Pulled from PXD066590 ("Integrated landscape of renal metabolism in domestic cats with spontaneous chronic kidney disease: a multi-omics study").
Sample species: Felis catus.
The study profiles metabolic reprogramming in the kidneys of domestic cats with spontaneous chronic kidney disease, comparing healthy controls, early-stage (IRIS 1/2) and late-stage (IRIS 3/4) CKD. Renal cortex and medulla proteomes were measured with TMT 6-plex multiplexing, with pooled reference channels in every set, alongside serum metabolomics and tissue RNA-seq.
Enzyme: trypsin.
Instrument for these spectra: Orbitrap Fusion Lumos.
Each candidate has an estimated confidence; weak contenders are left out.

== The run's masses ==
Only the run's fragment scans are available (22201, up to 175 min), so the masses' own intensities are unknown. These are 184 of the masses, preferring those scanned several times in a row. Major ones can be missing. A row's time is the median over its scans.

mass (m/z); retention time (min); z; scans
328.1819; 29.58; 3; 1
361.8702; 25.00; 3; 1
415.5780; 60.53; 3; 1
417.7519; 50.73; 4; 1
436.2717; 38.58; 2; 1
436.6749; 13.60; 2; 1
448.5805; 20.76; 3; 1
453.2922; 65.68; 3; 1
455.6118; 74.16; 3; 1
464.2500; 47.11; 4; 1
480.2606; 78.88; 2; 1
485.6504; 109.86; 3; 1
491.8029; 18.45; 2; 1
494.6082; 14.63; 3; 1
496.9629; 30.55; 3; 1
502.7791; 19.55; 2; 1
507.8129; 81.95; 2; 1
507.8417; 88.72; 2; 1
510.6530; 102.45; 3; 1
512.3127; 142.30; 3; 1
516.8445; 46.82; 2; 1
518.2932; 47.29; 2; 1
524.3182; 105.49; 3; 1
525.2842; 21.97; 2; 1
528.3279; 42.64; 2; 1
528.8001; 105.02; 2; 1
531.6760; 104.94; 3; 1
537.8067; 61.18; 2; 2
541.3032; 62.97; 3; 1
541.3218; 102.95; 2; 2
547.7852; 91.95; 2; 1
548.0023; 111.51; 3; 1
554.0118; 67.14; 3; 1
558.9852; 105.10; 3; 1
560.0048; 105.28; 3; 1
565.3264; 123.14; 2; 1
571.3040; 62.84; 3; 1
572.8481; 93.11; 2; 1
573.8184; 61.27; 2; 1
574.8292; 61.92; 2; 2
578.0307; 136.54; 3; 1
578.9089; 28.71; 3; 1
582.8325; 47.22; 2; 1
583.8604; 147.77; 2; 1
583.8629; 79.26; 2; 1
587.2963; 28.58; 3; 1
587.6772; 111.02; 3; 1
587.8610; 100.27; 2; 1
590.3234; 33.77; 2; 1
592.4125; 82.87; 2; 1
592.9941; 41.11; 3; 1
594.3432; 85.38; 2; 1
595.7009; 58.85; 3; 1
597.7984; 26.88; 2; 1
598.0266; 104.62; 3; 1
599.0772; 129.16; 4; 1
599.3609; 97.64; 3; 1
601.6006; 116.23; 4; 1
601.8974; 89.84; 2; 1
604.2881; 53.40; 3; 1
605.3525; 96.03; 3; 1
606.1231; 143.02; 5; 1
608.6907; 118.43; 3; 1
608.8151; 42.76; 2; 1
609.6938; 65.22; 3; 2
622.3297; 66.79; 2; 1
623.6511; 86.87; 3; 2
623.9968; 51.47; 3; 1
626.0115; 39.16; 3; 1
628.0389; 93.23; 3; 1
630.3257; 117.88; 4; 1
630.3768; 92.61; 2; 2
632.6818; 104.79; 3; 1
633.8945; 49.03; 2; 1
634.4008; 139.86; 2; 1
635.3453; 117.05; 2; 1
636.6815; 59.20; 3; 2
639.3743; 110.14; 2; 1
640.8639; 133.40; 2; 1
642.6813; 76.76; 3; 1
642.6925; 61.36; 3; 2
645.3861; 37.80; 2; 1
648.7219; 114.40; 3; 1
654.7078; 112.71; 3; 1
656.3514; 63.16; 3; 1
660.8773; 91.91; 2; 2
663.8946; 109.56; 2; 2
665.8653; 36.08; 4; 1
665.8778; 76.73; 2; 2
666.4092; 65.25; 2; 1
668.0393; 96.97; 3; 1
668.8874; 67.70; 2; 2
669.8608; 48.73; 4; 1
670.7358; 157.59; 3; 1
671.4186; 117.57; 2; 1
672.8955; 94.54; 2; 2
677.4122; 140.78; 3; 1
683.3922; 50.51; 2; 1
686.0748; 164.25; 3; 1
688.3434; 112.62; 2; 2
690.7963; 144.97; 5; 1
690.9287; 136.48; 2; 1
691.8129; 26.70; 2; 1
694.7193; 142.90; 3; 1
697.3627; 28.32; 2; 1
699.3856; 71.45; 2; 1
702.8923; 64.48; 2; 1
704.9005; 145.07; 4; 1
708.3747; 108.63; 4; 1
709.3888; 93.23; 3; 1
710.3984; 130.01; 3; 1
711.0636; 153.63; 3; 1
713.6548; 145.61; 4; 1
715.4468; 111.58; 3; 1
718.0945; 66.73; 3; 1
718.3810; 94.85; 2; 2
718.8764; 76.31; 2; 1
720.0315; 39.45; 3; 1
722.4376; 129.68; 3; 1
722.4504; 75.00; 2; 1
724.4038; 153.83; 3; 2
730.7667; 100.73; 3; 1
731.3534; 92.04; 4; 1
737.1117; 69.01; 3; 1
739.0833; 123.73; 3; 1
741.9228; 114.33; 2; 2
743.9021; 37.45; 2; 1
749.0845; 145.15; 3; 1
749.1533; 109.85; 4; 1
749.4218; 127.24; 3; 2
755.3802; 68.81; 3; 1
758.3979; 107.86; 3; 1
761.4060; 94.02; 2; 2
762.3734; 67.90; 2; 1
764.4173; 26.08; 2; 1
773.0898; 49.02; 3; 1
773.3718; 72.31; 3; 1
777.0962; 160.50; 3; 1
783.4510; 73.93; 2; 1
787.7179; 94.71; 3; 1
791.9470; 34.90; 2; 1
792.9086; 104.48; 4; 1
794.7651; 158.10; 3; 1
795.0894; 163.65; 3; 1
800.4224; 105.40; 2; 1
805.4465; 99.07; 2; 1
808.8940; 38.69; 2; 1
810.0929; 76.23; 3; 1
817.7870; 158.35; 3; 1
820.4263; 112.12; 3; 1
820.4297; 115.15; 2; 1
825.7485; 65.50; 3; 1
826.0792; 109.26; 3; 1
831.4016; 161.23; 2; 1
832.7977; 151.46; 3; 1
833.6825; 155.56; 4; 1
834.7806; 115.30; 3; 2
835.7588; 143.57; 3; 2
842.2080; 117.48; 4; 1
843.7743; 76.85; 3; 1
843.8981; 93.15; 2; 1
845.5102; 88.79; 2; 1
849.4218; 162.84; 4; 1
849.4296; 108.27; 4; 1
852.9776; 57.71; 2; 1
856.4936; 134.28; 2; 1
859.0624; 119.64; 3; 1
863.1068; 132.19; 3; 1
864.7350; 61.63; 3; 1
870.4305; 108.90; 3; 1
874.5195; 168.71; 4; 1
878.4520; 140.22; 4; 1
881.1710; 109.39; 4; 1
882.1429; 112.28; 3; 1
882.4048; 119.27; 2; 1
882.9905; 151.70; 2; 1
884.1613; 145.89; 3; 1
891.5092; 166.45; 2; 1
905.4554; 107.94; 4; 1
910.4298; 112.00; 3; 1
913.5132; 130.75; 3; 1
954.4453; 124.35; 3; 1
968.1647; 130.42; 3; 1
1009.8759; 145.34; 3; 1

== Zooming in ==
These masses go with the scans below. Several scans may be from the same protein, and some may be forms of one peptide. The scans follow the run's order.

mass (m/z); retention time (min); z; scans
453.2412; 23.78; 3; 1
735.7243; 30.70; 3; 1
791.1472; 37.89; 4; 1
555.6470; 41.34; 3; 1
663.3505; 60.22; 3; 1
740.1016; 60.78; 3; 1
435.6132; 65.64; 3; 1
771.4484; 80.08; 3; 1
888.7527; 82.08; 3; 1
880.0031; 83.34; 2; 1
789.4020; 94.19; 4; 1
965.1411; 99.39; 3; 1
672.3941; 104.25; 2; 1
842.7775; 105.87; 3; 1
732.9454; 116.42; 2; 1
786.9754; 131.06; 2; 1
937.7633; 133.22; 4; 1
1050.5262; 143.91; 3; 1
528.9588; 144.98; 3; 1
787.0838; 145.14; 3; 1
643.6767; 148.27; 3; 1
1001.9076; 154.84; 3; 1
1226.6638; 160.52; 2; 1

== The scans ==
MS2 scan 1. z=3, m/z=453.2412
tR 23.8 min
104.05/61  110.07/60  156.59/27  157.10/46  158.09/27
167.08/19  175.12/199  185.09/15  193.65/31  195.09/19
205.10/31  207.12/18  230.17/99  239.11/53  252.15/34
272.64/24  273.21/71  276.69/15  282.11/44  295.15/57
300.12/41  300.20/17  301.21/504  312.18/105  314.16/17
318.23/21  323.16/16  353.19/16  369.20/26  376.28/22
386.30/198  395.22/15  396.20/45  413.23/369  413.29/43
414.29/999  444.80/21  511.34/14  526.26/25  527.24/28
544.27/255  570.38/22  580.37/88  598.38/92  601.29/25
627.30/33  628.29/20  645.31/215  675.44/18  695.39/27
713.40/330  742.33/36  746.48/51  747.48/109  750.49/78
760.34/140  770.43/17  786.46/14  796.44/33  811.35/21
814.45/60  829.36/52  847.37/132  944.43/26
What it could be:
#1 [TMT6plex]-AIPSDTMTHR [0.99]
Source protein: Inter-alpha-trypsin inhibitor heavy chain 4 (ITIH4, A0ABI7XZM6)
Matched peaks: 104.05 [imm(M)] | 110.07 [imm(H)] | 156.59 [y2(2+)] | 157.10 [int PS-CO] | 158.09 [y1-NH3] | 167.08 [int PS-H2O] | 175.12 [y1] | 185.09 [int PS] | 207.12 [y3(2+)] | 230.17 [intact tag] | 239.11 [int TH] | 272.64 [y4(2+)] | 273.21 [a1] | 282.11 [int PSD-H2O] | 295.15 [y2-NH3] | 300.12 [int PSD] | 301.21 [b1] | 312.18 [y2] | 314.16 [y5-H2O(2+)] | 323.16 [y5(2+)] | 386.30 [a2] | 395.22 [y3-H2O] | 396.20 [y3-NH3] | 413.23 [y3] | 414.29 [b2] | 511.34 [b3] | 526.26 [y4-H2O] | 527.24 [y4-NH3] | 544.27 [y4] | 570.38 [a4] | 580.37 [b4-H2O] | 598.38 [b4] | 627.30 [y5-H2O] | 628.29 [y5-NH3] | 645.31 [y5] | 695.39 [b5-H2O] | 713.40 [b5] | 742.33 [y6-H2O] | 760.34 [y6] | 786.46 [a6] | 796.44 [b6-H2O] | 814.45 [b6] | 829.36 [y7-H2O] | 847.37 [y7] | 944.43 [y8]

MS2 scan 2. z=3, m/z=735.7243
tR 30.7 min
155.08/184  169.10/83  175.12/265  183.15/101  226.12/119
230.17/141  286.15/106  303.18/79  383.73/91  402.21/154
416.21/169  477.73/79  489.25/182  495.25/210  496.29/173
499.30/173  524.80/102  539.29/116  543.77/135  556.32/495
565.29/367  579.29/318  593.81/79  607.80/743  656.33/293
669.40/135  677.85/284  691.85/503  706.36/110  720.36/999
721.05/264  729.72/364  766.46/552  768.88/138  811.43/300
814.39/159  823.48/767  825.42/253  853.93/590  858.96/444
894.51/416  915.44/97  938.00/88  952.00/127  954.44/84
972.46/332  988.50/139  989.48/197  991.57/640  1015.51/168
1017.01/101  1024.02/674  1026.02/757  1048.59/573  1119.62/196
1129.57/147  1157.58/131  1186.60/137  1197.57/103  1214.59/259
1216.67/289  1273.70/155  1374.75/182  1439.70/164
What it could be:
#1 [TMT6plex]-SGDRGETGPAGPAGPIGPVGAR [0.99]
Source protein: Collagen type I alpha 1 chain (COL1A1, A0ABI7YWL3)
Matched peaks: 155.08 [int GP] | 169.10 [int PA] | 175.12 [y1] | 226.12 [int GPA] | 230.17 [intact tag] | 286.15 [y3-NH3] | 303.18 [y3] | 383.73 [y8(2+)] | 416.21 [b6(2+)] | 489.25 [b3] | 495.25 [b8(2+)] | 496.29 [y11(2+)] | 499.30 [y5] | 524.80 [y12(2+)] | 539.29 [y6-NH3] | 543.77 [b9(2+)] | 556.32 [y6] | 579.29 [b10(2+)] | 607.80 [b11(2+)] | 656.33 [b12(2+)] | 669.40 [y7] | 691.85 [b13(2+)] | 720.36 [b14(2+)] | 729.72 [parent-H2O(3+)] | 766.46 [y8] | 768.88 [b15(2+)] | 814.39 [b6-NH3] | 823.48 [y9] | 825.42 [b16(2+)] | 853.93 [b17(2+)] | 858.96 [y19(2+)] | 894.51 [y10] | 915.44 [b7-NH3] | 952.00 [b19(2+)] | 972.46 [b8-NH3] | 989.48 [b8] | 991.57 [y11] | 1048.59 [y12] | 1119.62 [y13] | 1129.57 [a10] | 1157.58 [b10] | 1186.60 [a11] | 1197.57 [b11-NH3] | 1214.59 [b11] | 1216.67 [y14] | 1273.70 [y15] | 1374.75 [y16] | 1439.70 [b14]

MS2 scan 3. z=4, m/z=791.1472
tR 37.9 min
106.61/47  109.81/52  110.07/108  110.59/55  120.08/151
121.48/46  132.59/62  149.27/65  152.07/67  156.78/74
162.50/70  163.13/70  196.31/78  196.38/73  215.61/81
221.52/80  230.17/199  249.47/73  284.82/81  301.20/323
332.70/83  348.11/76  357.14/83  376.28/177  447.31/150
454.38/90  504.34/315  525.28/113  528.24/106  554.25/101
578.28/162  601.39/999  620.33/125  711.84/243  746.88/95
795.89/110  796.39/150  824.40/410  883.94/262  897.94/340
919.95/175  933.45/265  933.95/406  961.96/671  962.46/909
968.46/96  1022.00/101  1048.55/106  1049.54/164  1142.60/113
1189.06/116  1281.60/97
What it could be:
#1 [TMT6plex]-GAP[Oxidation]GDRGEP[Oxidation]GPP[Oxidation]GPAGFAGPP[Oxidation]GADGQPGAK[TMT6plex] [0.35]
Source protein: Collagen type I alpha 1 chain (COL1A1, A0ABI7YWL3), if the peptide is right
Matched peaks: 120.08 [imm(F)] | 230.17 [intact tag] | 301.20 [y4(2+)] | 357.14 [int AP[Oxidation]GD] | 376.28 [y1] | 447.31 [y2] | 504.34 [y3] | 578.28 [b10(2+)] | 601.39 [y4] | 620.33 [y11(2+)] | 711.84 [b13(2+)] | 795.89 [b15(2+)] | 796.39 [b15(2+) iso1] | 824.40 [b16(2+)] | 897.94 [b17(2+)] | 933.45 [b18(2+)] | 933.95 [b18(2+) iso1] | 961.96 [b19(2+)] | 962.46 [b19(2+) iso1] | 968.46 [b8-NH3] | 1142.60 [y10]

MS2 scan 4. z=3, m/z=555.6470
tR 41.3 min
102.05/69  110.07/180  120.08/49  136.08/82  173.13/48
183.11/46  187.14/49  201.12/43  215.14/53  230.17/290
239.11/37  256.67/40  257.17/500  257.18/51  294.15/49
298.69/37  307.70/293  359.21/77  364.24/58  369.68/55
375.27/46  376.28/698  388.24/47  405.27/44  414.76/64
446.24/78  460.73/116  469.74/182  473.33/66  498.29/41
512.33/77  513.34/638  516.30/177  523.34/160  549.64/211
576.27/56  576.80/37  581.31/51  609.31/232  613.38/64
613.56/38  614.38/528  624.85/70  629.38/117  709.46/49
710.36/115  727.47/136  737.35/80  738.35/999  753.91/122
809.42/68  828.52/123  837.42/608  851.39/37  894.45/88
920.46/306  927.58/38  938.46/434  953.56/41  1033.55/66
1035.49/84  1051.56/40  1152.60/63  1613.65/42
What it could be:
#1 [TMT6plex]-ESYEVTLTHK[TMT6plex] [0.99]
Source protein: OCIA domain-containing protein 1 (OCIAD1, A0ABI7W5U7)
Matched peaks: 102.05 [imm(E)] | 110.07 [imm(H)] | 136.08 [imm(Y)] | 173.13 [int VT-CO] | 183.11 [int VT-H2O] | 187.14 [int TL-CO] | 201.12 [int VT] | 215.14 [int TL] | 230.17 [intact tag] | 239.11 [int TH] | 257.17 [y2(2+)] | 298.69 [y3-H2O(2+)] | 307.70 [y3(2+)] | 359.21 [b1] | 364.24 [y4(2+)] | 376.28 [y1] | 414.76 [y5(2+)] | 446.24 [b2] | 513.34 [y2] | 549.64 [parent-H2O(3+)] | 581.31 [a3] | 609.31 [b3] | 614.38 [y3] | 709.46 [y4-H2O] | 710.36 [a4] | 727.47 [y4] | 738.35 [b4] | 809.42 [a5] | 828.52 [y5] | 837.42 [b5] | 920.46 [b6-H2O] | 927.58 [y6] | 938.46 [b6] | 1033.55 [b7-H2O] | 1152.60 [b8]

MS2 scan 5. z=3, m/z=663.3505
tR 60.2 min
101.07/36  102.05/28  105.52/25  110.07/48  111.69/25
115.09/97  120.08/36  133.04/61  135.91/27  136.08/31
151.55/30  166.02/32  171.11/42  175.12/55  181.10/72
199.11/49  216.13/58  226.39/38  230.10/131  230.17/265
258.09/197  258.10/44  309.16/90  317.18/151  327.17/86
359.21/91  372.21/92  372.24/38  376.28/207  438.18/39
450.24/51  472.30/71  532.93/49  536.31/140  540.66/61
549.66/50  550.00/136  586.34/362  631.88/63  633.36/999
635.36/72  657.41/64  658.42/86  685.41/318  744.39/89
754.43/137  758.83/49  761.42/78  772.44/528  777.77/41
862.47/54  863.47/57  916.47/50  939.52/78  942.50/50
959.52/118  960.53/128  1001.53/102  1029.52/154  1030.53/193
What it could be:
#1 [TMT6plex]-ELNVSPC[Carbamidomethyl]PTQPC[Carbamidomethyl]K[TMT6plex] [0.99]
Source protein: NPC intracellular cholesterol transporter 2 (NPC2, M3X1L5)
Matched peaks: 101.07 [imm(Q)] | 102.05 [imm(E)] | 133.04 [imm(C(cam))] | 171.11 [int PT-CO] | 181.10 [int PT-H2O] | 199.11 [int PT] | 230.10 [int PC[Carbamidomethyl]-CO] | 230.17 [intact tag] | 258.09 [int PC[Carbamidomethyl]] | 309.16 [int PTQ-H2O] | 317.18 [y3(2+)] | 327.17 [int PTQ] | 359.21 [b1] | 376.28 [y1] | 472.30 [b2] | 536.31 [y2] | 586.34 [b3] | 633.36 [y3] | 657.41 [a4] | 685.41 [b4] | 744.39 [y4-NH3] | 754.43 [b5-H2O] | 761.42 [y4] | 772.44 [b5] | 862.47 [y5] | 863.47 [y5 iso1] | 959.52 [y6] | 960.53 [y6 iso1] | 1001.53 [a7] | 1029.52 [b7] | 1030.53 [b7 iso1]

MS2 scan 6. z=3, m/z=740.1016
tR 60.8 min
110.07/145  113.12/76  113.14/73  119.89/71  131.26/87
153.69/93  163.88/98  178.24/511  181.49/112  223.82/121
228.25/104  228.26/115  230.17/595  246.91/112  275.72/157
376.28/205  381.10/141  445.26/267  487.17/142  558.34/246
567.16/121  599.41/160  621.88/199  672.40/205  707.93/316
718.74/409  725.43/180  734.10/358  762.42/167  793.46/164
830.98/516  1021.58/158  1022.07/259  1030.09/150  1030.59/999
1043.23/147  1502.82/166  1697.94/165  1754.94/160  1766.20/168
What it could be:
#1 [TMT6plex]-NTLPTK[TMT6plex]ETIEQEK[TMT6plex] [0.99]
Source protein: Thymosin beta-10 (PPP1R1C, A0ABI7W0G2)
Matched peaks: 230.17 [intact tag] | 376.28 [y1] | 445.26 [b2] | 558.34 [b3] | 621.88 [b7(2+)] | 672.40 [b8(2+)] | 734.10 [parent-H2O(3+)] | 762.42 [y4] | 793.46 [b10(2+)] | 830.98 [y10(2+)]

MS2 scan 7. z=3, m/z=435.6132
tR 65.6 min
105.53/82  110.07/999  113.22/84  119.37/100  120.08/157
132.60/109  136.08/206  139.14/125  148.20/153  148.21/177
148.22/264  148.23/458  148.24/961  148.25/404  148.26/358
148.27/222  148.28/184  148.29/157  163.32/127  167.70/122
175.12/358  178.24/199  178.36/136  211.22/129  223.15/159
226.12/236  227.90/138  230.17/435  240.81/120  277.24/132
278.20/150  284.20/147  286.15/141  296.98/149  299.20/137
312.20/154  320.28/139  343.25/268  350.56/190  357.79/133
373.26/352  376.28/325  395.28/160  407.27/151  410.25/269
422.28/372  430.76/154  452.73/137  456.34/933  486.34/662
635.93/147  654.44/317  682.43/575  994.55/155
What it could be:
#1 [TMT6plex]-LLPEHIVVR [0.99]
Source protein: Calponin-homology (CH) domain-containing protein (A0ABI7YH90)
Matched peaks: 110.07 [imm(H)] | 175.12 [y1] | 230.17 [intact tag] | 312.20 [y5(2+)] | 343.25 [b1] | 373.26 [y3] | 410.25 [b5(2+)] | 456.34 [b2] | 486.34 [y4] | 654.44 [a4] | 682.43 [b4]

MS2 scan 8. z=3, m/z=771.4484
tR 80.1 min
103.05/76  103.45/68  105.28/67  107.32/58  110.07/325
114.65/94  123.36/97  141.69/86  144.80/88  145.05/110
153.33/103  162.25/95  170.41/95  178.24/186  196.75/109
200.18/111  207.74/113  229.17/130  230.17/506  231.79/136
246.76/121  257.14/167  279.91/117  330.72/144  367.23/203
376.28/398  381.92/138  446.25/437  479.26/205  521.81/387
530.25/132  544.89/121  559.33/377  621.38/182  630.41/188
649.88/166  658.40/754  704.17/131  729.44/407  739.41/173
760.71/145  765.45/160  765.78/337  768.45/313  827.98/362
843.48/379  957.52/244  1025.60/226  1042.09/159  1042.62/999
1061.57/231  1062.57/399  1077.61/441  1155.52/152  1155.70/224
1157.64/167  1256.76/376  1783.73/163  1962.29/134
What it could be:
#1 [TMT6plex]-SELVANNVTLPVGEQRK[TMT6plex] [0.99]
Source protein: Thymopoietin (TMPO, A0ABI7Z763)
Matched peaks: 230.17 [intact tag] | 330.72 [y3(2+)] | 376.28 [y1] | 446.25 [b2] | 521.81 [y7(2+)] | 559.33 [b3] | 630.41 [a4] | 658.40 [b4] | 729.44 [b5] | 765.45 [parent-H2O(3+)] | 765.78 [parent-NH3(3+)] | 827.98 [y13(2+)] | 843.48 [b6] | 957.52 [b7] | 1025.60 [y7-NH3] | 1042.62 [y7] | 1155.70 [y8] | 1157.64 [b9] | 1256.76 [y9]

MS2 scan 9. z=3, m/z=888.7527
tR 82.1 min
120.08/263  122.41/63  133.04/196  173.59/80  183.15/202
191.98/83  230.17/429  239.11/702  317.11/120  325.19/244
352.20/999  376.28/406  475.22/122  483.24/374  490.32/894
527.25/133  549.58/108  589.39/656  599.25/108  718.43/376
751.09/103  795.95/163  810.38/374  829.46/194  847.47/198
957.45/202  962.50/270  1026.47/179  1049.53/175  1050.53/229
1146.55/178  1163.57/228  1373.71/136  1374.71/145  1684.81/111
What it could be:
#1 THIMPTEFSSC[Carbamidomethyl]PLNSDEEVNK[TMT6plex] [0.99]
Source protein: Chromosome 11 open reading frame 54 (CD1H11orf54, A0ABI7XIT2)
Matched peaks: 120.08 [imm(F)] | 133.04 [imm(C(cam))] | 230.17 [intact tag] | 239.11 [b2] | 317.11 [int NSD] | 325.19 [int PLN] | 352.20 [b3] | 376.28 [y1] | 475.22 [int PTEF] | 483.24 [b4] | 490.32 [y2] | 527.25 [int PLNSD] | 589.39 [y3] | 718.43 [y4] | 810.38 [b7] | 829.46 [y5-H2O] | 847.47 [y5] | 957.45 [b8] | 962.50 [y6] | 1026.47 [b9-H2O] | 1049.53 [y7] | 1050.53 [y7 iso1] | 1146.55 [y8-NH3] | 1163.57 [y8] | 1373.71 [y10] | 1374.71 [y10 iso1]

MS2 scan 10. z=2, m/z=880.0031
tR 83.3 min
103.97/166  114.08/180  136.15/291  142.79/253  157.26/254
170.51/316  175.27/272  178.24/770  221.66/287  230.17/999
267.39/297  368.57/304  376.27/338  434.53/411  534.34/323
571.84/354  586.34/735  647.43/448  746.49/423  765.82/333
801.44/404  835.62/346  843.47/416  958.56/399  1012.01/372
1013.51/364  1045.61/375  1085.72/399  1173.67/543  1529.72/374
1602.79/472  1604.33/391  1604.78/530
What it could be:
#1 [TMT6plex]-LQDQSPDVLSAK[TMT6plex] [0.99]
Source protein: Inter-alpha-trypsin inhibitor heavy chain 4 (ITIH4, A0ABI7XZM6)
Matched peaks: 230.17 [intact tag] | 376.27 [y1] | 534.34 [y3] | 586.34 [b3] | 647.43 [y4] | 746.49 [y5] | 1013.51 [b7] | 1045.61 [y8] | 1173.67 [y9]

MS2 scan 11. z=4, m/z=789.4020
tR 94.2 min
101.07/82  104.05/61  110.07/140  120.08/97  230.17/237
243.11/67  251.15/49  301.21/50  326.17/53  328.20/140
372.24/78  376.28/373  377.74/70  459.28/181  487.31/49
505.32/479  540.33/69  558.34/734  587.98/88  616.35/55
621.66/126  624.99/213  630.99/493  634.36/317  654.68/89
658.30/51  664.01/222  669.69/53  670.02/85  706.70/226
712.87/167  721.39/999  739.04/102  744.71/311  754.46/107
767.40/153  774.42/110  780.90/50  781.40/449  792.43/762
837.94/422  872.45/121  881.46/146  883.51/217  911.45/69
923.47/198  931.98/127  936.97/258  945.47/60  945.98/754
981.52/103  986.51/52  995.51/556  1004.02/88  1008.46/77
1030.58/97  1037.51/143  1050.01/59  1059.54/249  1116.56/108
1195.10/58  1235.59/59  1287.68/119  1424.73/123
What it could be:
#1 [TMT6plex]-AASVPVEFQEHHLSEVQNMASEEK[TMT6plex] [0.99]
Source protein: Isocitrate dehydrogenase [NAD] subunit, mitochondrial (IDH3B, A0ABI7Z059)
Matched peaks: 101.07 [imm(Q)] | 104.05 [imm(M)] | 110.07 [imm(H)] | 120.08 [imm(F)] | 230.17 [intact tag] | 243.11 [int QN] | 251.15 [int HL] | 301.21 [b1] | 326.17 [int PVE] | 372.24 [b2] | 376.28 [y1] | 459.28 [b3] | 487.31 [y2-H2O] | 505.32 [y2] | 540.33 [b4-H2O] | 558.34 [b4] | 587.98 [b14(3+)] | 616.35 [y3-H2O] | 630.99 [b15(3+)] | 634.36 [y3] | 664.01 [b16(3+)] | 706.70 [b17(3+)] | 712.87 [b11(2+)] | 721.39 [y4] | 744.71 [b18(3+)] | 754.46 [b6] | 774.42 [y5-H2O] | 781.40 [b12(2+)] | 792.43 [y5] | 837.94 [b13(2+)] | 872.45 [b14-H2O(2+)] | 881.46 [b14(2+)] | 883.51 [b7] | 923.47 [y6] | 936.97 [b15-H2O(2+)] | 945.98 [b15(2+)] | 986.51 [b16-H2O(2+)] | 995.51 [b16(2+)] | 1030.58 [b8] | 1037.51 [y7] | 1059.54 [b17(2+)] | 1116.56 [b18(2+)] | 1287.68 [b10] | 1424.73 [b11]

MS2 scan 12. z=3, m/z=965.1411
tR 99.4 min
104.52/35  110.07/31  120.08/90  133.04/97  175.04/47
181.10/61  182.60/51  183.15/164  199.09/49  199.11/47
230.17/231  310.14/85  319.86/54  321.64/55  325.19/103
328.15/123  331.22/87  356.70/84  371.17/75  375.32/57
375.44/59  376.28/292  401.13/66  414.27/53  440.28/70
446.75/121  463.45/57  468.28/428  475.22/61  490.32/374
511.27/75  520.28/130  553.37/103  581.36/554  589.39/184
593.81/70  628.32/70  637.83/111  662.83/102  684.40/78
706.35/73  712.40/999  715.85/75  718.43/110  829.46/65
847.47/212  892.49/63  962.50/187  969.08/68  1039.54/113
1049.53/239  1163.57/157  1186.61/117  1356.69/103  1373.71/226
Compared with scan 9, the neutral mass is about 229.17 Da heavier. The peaks in common include that scan's y2, y3, y4, y5, y6, y7, y8 and y10. Moved by the same mass: that scan's b2 to 468.28, b3 to 581.36, b4 to 712.40, b7 to 1039.54, b8 to 1186.61.
What it could be:
#1 [TMT6plex]-THIMPTEFSSC[Carbamidomethyl]PLNSDEEVNK[TMT6plex] [0.99]
Source protein: Chromosome 11 open reading frame 54 (CD1H11orf54, A0ABI7XIT2)
Matched peaks: 110.07 [imm(H)] | 120.08 [imm(F)] | 133.04 [imm(C(cam))] | 181.10 [int PT-H2O] | 199.11 [int PT] | 230.17 [intact tag] | 310.14 [int PTE-H2O] | 325.19 [int PLN] | 328.15 [int PTE] | 331.22 [b1] | 356.70 [b4(2+)] | 371.17 [int C[Carbamidomethyl]PL] | 376.28 [y1] | 440.28 [a2] | 446.75 [b6-H2O(2+)] | 468.28 [b2] | 475.22 [int PTEF] | 490.32 [y2] | 511.27 [b7-H2O(2+)] | 520.28 [b7(2+)] | 553.37 [a3] | 581.36 [b3] | 589.39 [y3] | 593.81 [b8(2+)] | 628.32 [b9-H2O(2+)] | 684.40 [a4] | 712.40 [b4] | 718.43 [y4] | 829.46 [y5-H2O] | 847.47 [y5] | 892.49 [b6-H2O] | 962.50 [y6] | 1039.54 [b7] | 1049.53 [y7] | 1163.57 [y8] | 1186.61 [b8] | 1356.69 [y10-NH3] | 1373.71 [y10]

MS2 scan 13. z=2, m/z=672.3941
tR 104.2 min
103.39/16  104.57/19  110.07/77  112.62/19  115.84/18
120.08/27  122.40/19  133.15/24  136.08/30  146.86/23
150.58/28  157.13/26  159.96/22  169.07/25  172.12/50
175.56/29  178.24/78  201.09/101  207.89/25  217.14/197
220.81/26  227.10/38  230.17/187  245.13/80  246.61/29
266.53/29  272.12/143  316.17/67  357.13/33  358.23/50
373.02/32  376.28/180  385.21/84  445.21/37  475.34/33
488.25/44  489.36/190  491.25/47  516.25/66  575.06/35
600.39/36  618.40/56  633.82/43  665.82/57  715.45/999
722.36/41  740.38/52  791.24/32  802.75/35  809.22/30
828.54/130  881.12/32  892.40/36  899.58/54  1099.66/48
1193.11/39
What it could be:
#1 MIAEALPELK[TMT6plex] [0.99]
Source protein: Malate dehydrogenase, mitochondrial (MDH2, K0J107)
Matched peaks: 201.09 [int AE] | 217.14 [a2] | 227.10 [int PE] | 230.17 [intact tag] | 245.13 [b2] | 272.12 [int AEA] | 316.17 [b3] | 376.28 [y1] | 385.21 [int IAEA] | 445.21 [b4] | 488.25 [a5] | 489.36 [y2] | 516.25 [b5] | 600.39 [y3-H2O] | 618.40 [y3] | 715.45 [y4] | 828.54 [y5] | 899.58 [y6] | 1099.66 [y8]

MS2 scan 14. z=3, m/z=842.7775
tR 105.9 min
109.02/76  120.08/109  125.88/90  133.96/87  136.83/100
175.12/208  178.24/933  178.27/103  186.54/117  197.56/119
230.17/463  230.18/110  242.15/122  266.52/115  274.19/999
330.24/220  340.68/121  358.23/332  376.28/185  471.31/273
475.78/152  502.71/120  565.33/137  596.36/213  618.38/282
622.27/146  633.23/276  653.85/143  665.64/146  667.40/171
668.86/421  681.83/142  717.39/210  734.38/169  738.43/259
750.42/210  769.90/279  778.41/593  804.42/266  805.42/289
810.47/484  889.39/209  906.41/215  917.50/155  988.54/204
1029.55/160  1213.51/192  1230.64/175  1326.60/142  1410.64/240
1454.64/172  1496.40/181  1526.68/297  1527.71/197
What it could be:
#1 [TMT6plex]-RPAGPLEPSSDMAALSPLTSSGR [0.90]
Source protein: Caspase recruitment domain-containing protein (MAVS, A0ABI8AKZ1)
Matched peaks: 175.12 [y1] | 230.17 [intact tag] | 475.78 [b7(2+)] | 668.86 [b11(2+)] | 717.39 [y7] | 734.38 [b12(2+)] | 769.90 [b13(2+)] | 804.42 [y8] | 805.42 [b14(2+)] | 917.50 [y9] | 988.54 [y10]

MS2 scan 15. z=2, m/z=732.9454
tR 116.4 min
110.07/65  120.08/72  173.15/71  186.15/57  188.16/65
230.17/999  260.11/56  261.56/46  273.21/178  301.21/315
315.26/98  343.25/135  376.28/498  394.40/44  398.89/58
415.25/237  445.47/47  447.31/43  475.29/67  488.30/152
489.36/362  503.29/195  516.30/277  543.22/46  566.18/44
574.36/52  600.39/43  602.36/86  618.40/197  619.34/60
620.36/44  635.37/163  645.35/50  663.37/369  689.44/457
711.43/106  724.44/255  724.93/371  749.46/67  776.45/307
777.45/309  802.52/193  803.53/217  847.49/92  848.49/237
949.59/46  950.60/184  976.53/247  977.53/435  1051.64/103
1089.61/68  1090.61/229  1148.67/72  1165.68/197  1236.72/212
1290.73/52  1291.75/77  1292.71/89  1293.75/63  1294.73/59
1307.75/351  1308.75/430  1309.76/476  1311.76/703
What it could be:
#1 [TMT6plex]-ANTFIAELK[TMT6plex] [0.99]
Source protein: Malate dehydrogenase, mitochondrial (MDH2, K0J107)
Matched peaks: 120.08 [imm(F)] | 230.17 [intact tag] | 273.21 [a1] | 301.21 [b1] | 376.28 [y1] | 415.25 [b2] | 488.30 [a3] | 489.36 [y2] | 516.30 [b3] | 600.39 [y3-H2O] | 618.40 [y3] | 635.37 [a4] | 645.35 [b4-H2O] | 663.37 [b4] | 689.44 [y4] | 724.44 [parent-NH3(2+)] | 724.93 [parent-NH3(2+) iso1] | 776.45 [b5] | 777.45 [b5 iso1] | 802.52 [y5] | 847.49 [b6] | 949.59 [y6] | 976.53 [b7] | 1089.61 [b8]

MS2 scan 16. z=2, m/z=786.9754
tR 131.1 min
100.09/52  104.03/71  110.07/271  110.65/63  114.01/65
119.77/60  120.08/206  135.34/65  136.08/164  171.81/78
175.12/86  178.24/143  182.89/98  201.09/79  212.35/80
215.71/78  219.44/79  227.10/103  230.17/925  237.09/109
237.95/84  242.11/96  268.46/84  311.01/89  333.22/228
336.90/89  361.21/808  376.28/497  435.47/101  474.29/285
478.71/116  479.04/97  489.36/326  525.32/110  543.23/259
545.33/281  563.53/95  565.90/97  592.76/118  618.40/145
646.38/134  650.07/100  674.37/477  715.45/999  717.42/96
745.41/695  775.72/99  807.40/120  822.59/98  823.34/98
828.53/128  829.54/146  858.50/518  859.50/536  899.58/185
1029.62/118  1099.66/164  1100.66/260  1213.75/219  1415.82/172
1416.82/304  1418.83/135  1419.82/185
Compared with scan 13, this peptide measures about 229.16 Da heavier. Shared peaks include that scan's y1, y2, y3, y4, y5, y6 and y8. Moved by the same mass: scan 13's b2 to 474.29, b3 to 545.33, b4 to 674.37, b5 to 745.41.
What it could be:
#1 [TMT6plex]-MIAEALPELK[TMT6plex] [0.99]
Source protein: Malate dehydrogenase, mitochondrial (MDH2, K0J107)
Matched peaks: 201.09 [int AE] | 227.10 [int PE] | 230.17 [intact tag] | 333.22 [a1] | 361.21 [b1] | 376.28 [y1] | 474.29 [b2] | 489.36 [y2] | 545.33 [b3] | 618.40 [y3] | 646.38 [a4] | 674.37 [b4] | 715.45 [y4] | 717.42 [a5] | 745.41 [b5] | 828.53 [y5] | 858.50 [b6] | 859.50 [b6 iso1] | 899.58 [y6] | 1099.66 [y8]

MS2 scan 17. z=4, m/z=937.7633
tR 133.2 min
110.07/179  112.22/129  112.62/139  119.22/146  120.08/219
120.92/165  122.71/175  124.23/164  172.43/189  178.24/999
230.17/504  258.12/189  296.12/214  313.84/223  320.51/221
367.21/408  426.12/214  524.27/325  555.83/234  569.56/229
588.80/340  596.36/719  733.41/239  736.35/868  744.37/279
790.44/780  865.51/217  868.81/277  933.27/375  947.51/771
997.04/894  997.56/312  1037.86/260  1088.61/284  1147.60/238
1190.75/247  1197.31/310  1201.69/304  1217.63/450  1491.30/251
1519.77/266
What it could be:
#1 [TMT6plex]-ASSTC[Carbamidomethyl]PLTFENVK[TMT6plex]VPETNILGQIGHGYK[TMT6plex] [0.90]
Source protein: Short/branched chain specific acyl-CoA dehydrogenase, mitochondrial (ACADSB, A0ABI7X857)
Matched peaks: 110.07 [imm(H)] | 120.08 [imm(F)] | 230.17 [intact tag] | 367.21 [y4(2+)] | 596.36 [y3] | 733.41 [y4] | 736.35 [b5] | 790.44 [y5] | 933.27 [parent-H2O(4+)] | 947.51 [b13(2+)] | 997.04 [b14(2+)] | 1088.61 [y8] | 1201.69 [y9] | 1217.63 [b18(2+)]

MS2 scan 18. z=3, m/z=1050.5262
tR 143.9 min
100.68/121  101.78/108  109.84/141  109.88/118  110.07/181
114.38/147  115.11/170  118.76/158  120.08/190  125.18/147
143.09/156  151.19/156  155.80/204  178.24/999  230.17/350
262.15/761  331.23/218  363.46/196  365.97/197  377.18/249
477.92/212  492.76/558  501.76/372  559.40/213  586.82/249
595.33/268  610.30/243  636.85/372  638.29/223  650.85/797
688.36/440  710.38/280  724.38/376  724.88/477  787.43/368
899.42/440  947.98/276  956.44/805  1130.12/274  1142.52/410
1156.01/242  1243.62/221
What it could be:
#1 [TMT6plex]-FSSHVGGTLGQFYQGVLWGPPAAADDSR [0.90]
Source protein: Inter-alpha-trypsin inhibitor heavy chain 4 (ITIH4, A0ABI7XZM6)
Matched peaks: 110.07 [imm(H)] | 120.08 [imm(F)] | 230.17 [intact tag] | 262.15 [y2] | 377.18 [y3] | 492.76 [b8-H2O(2+)] | 501.76 [b8(2+)] | 586.82 [b10(2+)] | 650.85 [b11(2+)] | 688.36 [b4] | 724.38 [b12(2+)] | 724.88 [b12(2+) iso1] | 787.43 [b5] | 899.42 [y9] | 947.98 [b16(2+)] | 956.44 [y10] | 1142.52 [y11]

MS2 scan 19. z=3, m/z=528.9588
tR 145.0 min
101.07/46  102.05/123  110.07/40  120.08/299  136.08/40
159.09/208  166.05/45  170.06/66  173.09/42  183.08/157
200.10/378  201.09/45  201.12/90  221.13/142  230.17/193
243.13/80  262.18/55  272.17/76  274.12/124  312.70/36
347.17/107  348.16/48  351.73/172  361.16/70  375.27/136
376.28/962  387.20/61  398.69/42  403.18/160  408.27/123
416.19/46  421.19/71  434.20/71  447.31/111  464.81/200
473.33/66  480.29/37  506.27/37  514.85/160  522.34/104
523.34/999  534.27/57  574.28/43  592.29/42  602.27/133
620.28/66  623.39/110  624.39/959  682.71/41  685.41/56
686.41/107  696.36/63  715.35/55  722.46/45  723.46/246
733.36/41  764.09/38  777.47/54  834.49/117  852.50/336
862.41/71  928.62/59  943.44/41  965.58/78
What it could be:
#1 AQFSWIEVTFK[TMT6plex] [0.99]
Source protein: Inter-alpha-trypsin inhibitor heavy chain 4 (ITIH4, A0ABI7XZM6)
Matched peaks: 101.07 [imm(Q)] | 102.05 [imm(E)] | 120.08 [imm(F)] | 159.09 [imm(W)] | 183.08 [b2-NH3] | 200.10 [b2] | 201.12 [int VT] | 230.17 [intact tag] | 243.13 [int IE] | 262.18 [y2(2+)] | 274.12 [int SW] | 312.70 [y3(2+)] | 347.17 [b3] | 376.28 [y1] | 387.20 [int SWI] | 403.18 [int FSW-H2O] | 416.19 [b4-H2O] | 421.19 [int FSW] | 434.20 [b4] | 523.34 [y2] | 534.27 [int FSWI] | 602.27 [b5-H2O] | 620.28 [b5] | 624.39 [y3] | 715.35 [b6-H2O] | 723.46 [y4] | 733.36 [b6] | 834.49 [y5-H2O] | 852.50 [y5] | 862.41 [b7] | 965.58 [y6]

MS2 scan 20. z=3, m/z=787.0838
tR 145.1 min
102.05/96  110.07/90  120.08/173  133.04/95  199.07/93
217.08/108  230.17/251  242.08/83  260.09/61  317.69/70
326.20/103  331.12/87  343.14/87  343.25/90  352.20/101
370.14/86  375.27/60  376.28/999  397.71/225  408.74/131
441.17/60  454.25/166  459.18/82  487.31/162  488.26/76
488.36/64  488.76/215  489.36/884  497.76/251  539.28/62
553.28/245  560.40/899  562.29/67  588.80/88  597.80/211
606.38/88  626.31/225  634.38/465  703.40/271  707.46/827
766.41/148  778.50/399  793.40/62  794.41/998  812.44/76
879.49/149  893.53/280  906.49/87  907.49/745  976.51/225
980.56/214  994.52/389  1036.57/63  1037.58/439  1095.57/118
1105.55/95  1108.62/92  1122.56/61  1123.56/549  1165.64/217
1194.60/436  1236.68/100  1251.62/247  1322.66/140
What it could be:
#1 [TMT6plex]-IGSFC[Carbamidomethyl]LSEAGAGSDAFALK[TMT6plex] [0.99]
Source protein: Short/branched chain specific acyl-CoA dehydrogenase, mitochondrial (ACADSB, A0ABI7X857)
Matched peaks: 102.05 [imm(E)] | 120.08 [imm(F)] | 133.04 [imm(C(cam))] | 199.07 [int SE-H2O] | 217.08 [int SE] | 230.17 [intact tag] | 242.08 [int GSD-H2O] | 260.09 [int GSD] | 331.12 [int AGSD] | 343.25 [b1] | 376.28 [y1] | 487.31 [b3] | 489.36 [y2] | 560.40 [y3] | 606.38 [a4] | 634.38 [b4] | 707.46 [y4] | 766.41 [a5] | 778.50 [y5] | 794.41 [b5] | 879.49 [a6] | 893.53 [y6] | 907.49 [b6] | 976.51 [b7-H2O] | 980.56 [y7] | 994.52 [b7] | 1037.58 [y8] | 1095.57 [a8] | 1105.55 [b8-H2O] | 1108.62 [y9] | 1123.56 [b8] | 1165.64 [y10] | 1194.60 [b9] | 1236.68 [y11] | 1251.62 [b10] | 1322.66 [b11]

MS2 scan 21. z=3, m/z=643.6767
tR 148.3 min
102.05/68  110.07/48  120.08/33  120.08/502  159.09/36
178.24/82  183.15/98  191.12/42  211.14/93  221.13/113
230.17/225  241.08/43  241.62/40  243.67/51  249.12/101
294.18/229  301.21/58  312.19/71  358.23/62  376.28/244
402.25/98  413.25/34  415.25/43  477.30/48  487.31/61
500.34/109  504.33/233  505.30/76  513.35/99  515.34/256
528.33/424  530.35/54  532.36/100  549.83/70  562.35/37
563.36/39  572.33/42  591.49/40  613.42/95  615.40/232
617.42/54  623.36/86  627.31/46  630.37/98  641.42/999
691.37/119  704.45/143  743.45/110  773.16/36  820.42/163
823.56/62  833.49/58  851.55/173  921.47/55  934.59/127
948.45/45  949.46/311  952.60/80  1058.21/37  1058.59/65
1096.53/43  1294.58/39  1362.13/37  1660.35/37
What it could be:
#1 [TMT6plex]-AGFWEEFESLQK[TMT6plex] [0.99]
Source protein: Tyrosine-protein phosphatase non-receptor type (PTPN6, A0ABI7YN24)
Matched peaks: 102.05 [imm(E)] | 120.08 [imm(F)] | 159.09 [imm(W)] | 230.17 [intact tag] | 301.21 [b1] | 358.23 [b2] | 376.28 [y1] | 477.30 [a3] | 487.31 [y2-NH3] | 504.33 [y2] | 505.30 [b3] | 617.42 [y3] | 691.37 [b4] | 704.45 [y4] | 820.42 [b5] | 833.49 [y5] | 921.47 [a6] | 949.46 [b6] | 1096.53 [b7]

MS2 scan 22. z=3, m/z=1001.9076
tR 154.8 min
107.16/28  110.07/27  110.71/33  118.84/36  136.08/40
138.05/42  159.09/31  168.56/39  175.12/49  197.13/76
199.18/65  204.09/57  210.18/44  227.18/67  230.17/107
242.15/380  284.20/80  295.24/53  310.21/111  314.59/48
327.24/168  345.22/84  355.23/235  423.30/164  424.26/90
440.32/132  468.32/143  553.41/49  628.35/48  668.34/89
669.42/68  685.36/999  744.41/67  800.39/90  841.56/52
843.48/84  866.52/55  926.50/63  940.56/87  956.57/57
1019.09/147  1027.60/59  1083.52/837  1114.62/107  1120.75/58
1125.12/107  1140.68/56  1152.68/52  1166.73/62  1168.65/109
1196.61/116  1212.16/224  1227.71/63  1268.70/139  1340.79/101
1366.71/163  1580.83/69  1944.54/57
What it could be:
#1 AGLLLLSSPDK[TMT6plex]VTIGLLPWDGPGEGLR [0.99]
Source protein: Inter-alpha-trypsin inhibitor heavy chain 4 (ITIH4, A0ABI7XZM6)
Matched peaks: 159.09 [imm(W)] | 175.12 [y1] | 199.18 [int LL-CO] | 227.18 [int LL] | 230.17 [intact tag] | 242.15 [b3] | 284.20 [int GLL] | 327.24 [a4] | 345.22 [y3] | 355.23 [b4] | 440.32 [a5] | 468.32 [b5] | 668.34 [y7-NH3] | 669.42 [int PDK[TMT6plex]V] | 685.36 [y7] | 800.39 [y8] | 1019.09 [y17(2+)] | 1083.52 [y10] | 1125.12 [y19(2+)] | 1168.65 [y20(2+)] | 1196.61 [y11] | 1212.16 [y21(2+)] | 1268.70 [y22(2+)] | 1366.71 [y13] | 1580.83 [y15]

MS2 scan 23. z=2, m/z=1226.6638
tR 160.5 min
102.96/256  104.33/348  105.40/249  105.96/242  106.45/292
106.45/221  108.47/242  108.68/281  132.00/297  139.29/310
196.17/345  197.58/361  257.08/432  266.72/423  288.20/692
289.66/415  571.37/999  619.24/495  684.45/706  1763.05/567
What it could be:
#1 [TMT6plex]-DLLLPDMLLAPSTPDEVDLR [0.60]
Source protein: Inter-alpha-trypsin inhibitor heavy chain 4 (ITIH4, A0ABI7XZM6), if the peptide is right
Matched peaks: 288.20 [y2] | 571.37 [b3] | 684.45 [b4]

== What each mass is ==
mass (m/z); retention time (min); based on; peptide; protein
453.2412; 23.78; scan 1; [TMT6plex]-AIPSDTMTHR; ITIH4
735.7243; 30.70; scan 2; [TMT6plex]-SGDRGETGPAGPAGPIGPVGAR; COL1A1
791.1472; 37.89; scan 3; [TMT6plex]-GAP[Oxidation]GDRGEP[Oxidation]GPP[Oxidation]GPAGFAGPP[Oxidation]GADGQPGAK[TMT6plex] (only a guess); COL1A1, if the peptide is right
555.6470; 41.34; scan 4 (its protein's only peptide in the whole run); [TMT6plex]-ESYEVTLTHK[TMT6plex]; OCIAD1 (rests on one peptide)
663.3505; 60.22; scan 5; [TMT6plex]-ELNVSPC[Carbamidomethyl]PTQPC[Carbamidomethyl]K[TMT6plex]; NPC2
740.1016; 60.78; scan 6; [TMT6plex]-NTLPTK[TMT6plex]ETIEQEK[TMT6plex]; PPP1R1C
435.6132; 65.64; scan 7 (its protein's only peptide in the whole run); [TMT6plex]-LLPEHIVVR; Calponin-homology (CH) domain-containing protein (A0ABI7YH90) (rests on one peptide)
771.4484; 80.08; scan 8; [TMT6plex]-SELVANNVTLPVGEQRK[TMT6plex]; TMPO
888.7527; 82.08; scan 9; THIMPTEFSSC[Carbamidomethyl]PLNSDEEVNK[TMT6plex]; CD1H11orf54
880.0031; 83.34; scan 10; [TMT6plex]-LQDQSPDVLSAK[TMT6plex]; ITIH4
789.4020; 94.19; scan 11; [TMT6plex]-AASVPVEFQEHHLSEVQNMASEEK[TMT6plex]; IDH3B
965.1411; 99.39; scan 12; [TMT6plex]-THIMPTEFSSC[Carbamidomethyl]PLNSDEEVNK[TMT6plex]; CD1H11orf54
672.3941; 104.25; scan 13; MIAEALPELK[TMT6plex]; MDH2
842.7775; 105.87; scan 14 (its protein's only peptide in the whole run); [TMT6plex]-RPAGPLEPSSDMAALSPLTSSGR; MAVS (rests on one peptide)
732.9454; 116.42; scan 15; [TMT6plex]-ANTFIAELK[TMT6plex]; MDH2
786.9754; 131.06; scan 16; [TMT6plex]-MIAEALPELK[TMT6plex]; MDH2
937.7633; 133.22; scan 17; [TMT6plex]-ASSTC[Carbamidomethyl]PLTFENVK[TMT6plex]VPETNILGQIGHGYK[TMT6plex]; ACADSB
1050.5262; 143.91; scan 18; [TMT6plex]-FSSHVGGTLGQFYQGVLWGPPAAADDSR; ITIH4
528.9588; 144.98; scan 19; AQFSWIEVTFK[TMT6plex]; ITIH4
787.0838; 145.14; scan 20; [TMT6plex]-IGSFC[Carbamidomethyl]LSEAGAGSDAFALK[TMT6plex]; ACADSB
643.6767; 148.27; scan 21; [TMT6plex]-AGFWEEFESLQK[TMT6plex]; PTPN6
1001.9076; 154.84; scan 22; AGLLLLSSPDK[TMT6plex]VTIGLLPWDGPGEGLR; ITIH4
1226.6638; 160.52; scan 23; [TMT6plex]-DLLLPDMLLAPSTPDEVDLR (uncertain); ITIH4, if the peptide is right

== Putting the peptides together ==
- Scans 1, 10, 18, 19 and 22: 5 peptides of Inter-alpha-trypsin inhibitor heavy chain 4 (ITIH4, A0ABI7XZM6). These scans cover residues 551-562, 752-761, 836-846, 890-916 and 925-952 of its 988 residues. Scan 23 may belong here too.
- Scans 13, 15 and 16: 2 peptides of Malate dehydrogenase, mitochondrial (MDH2, K0J107). These scans cover residues 177-185 and 315-324 of its 338 residues.
- Scans 17 and 20: 2 peptides of Short/branched chain specific acyl-CoA dehydrogenase, mitochondrial (ACADSB, A0ABI7X857). These scans cover residues 207-225 and 293-320 of its 468 residues.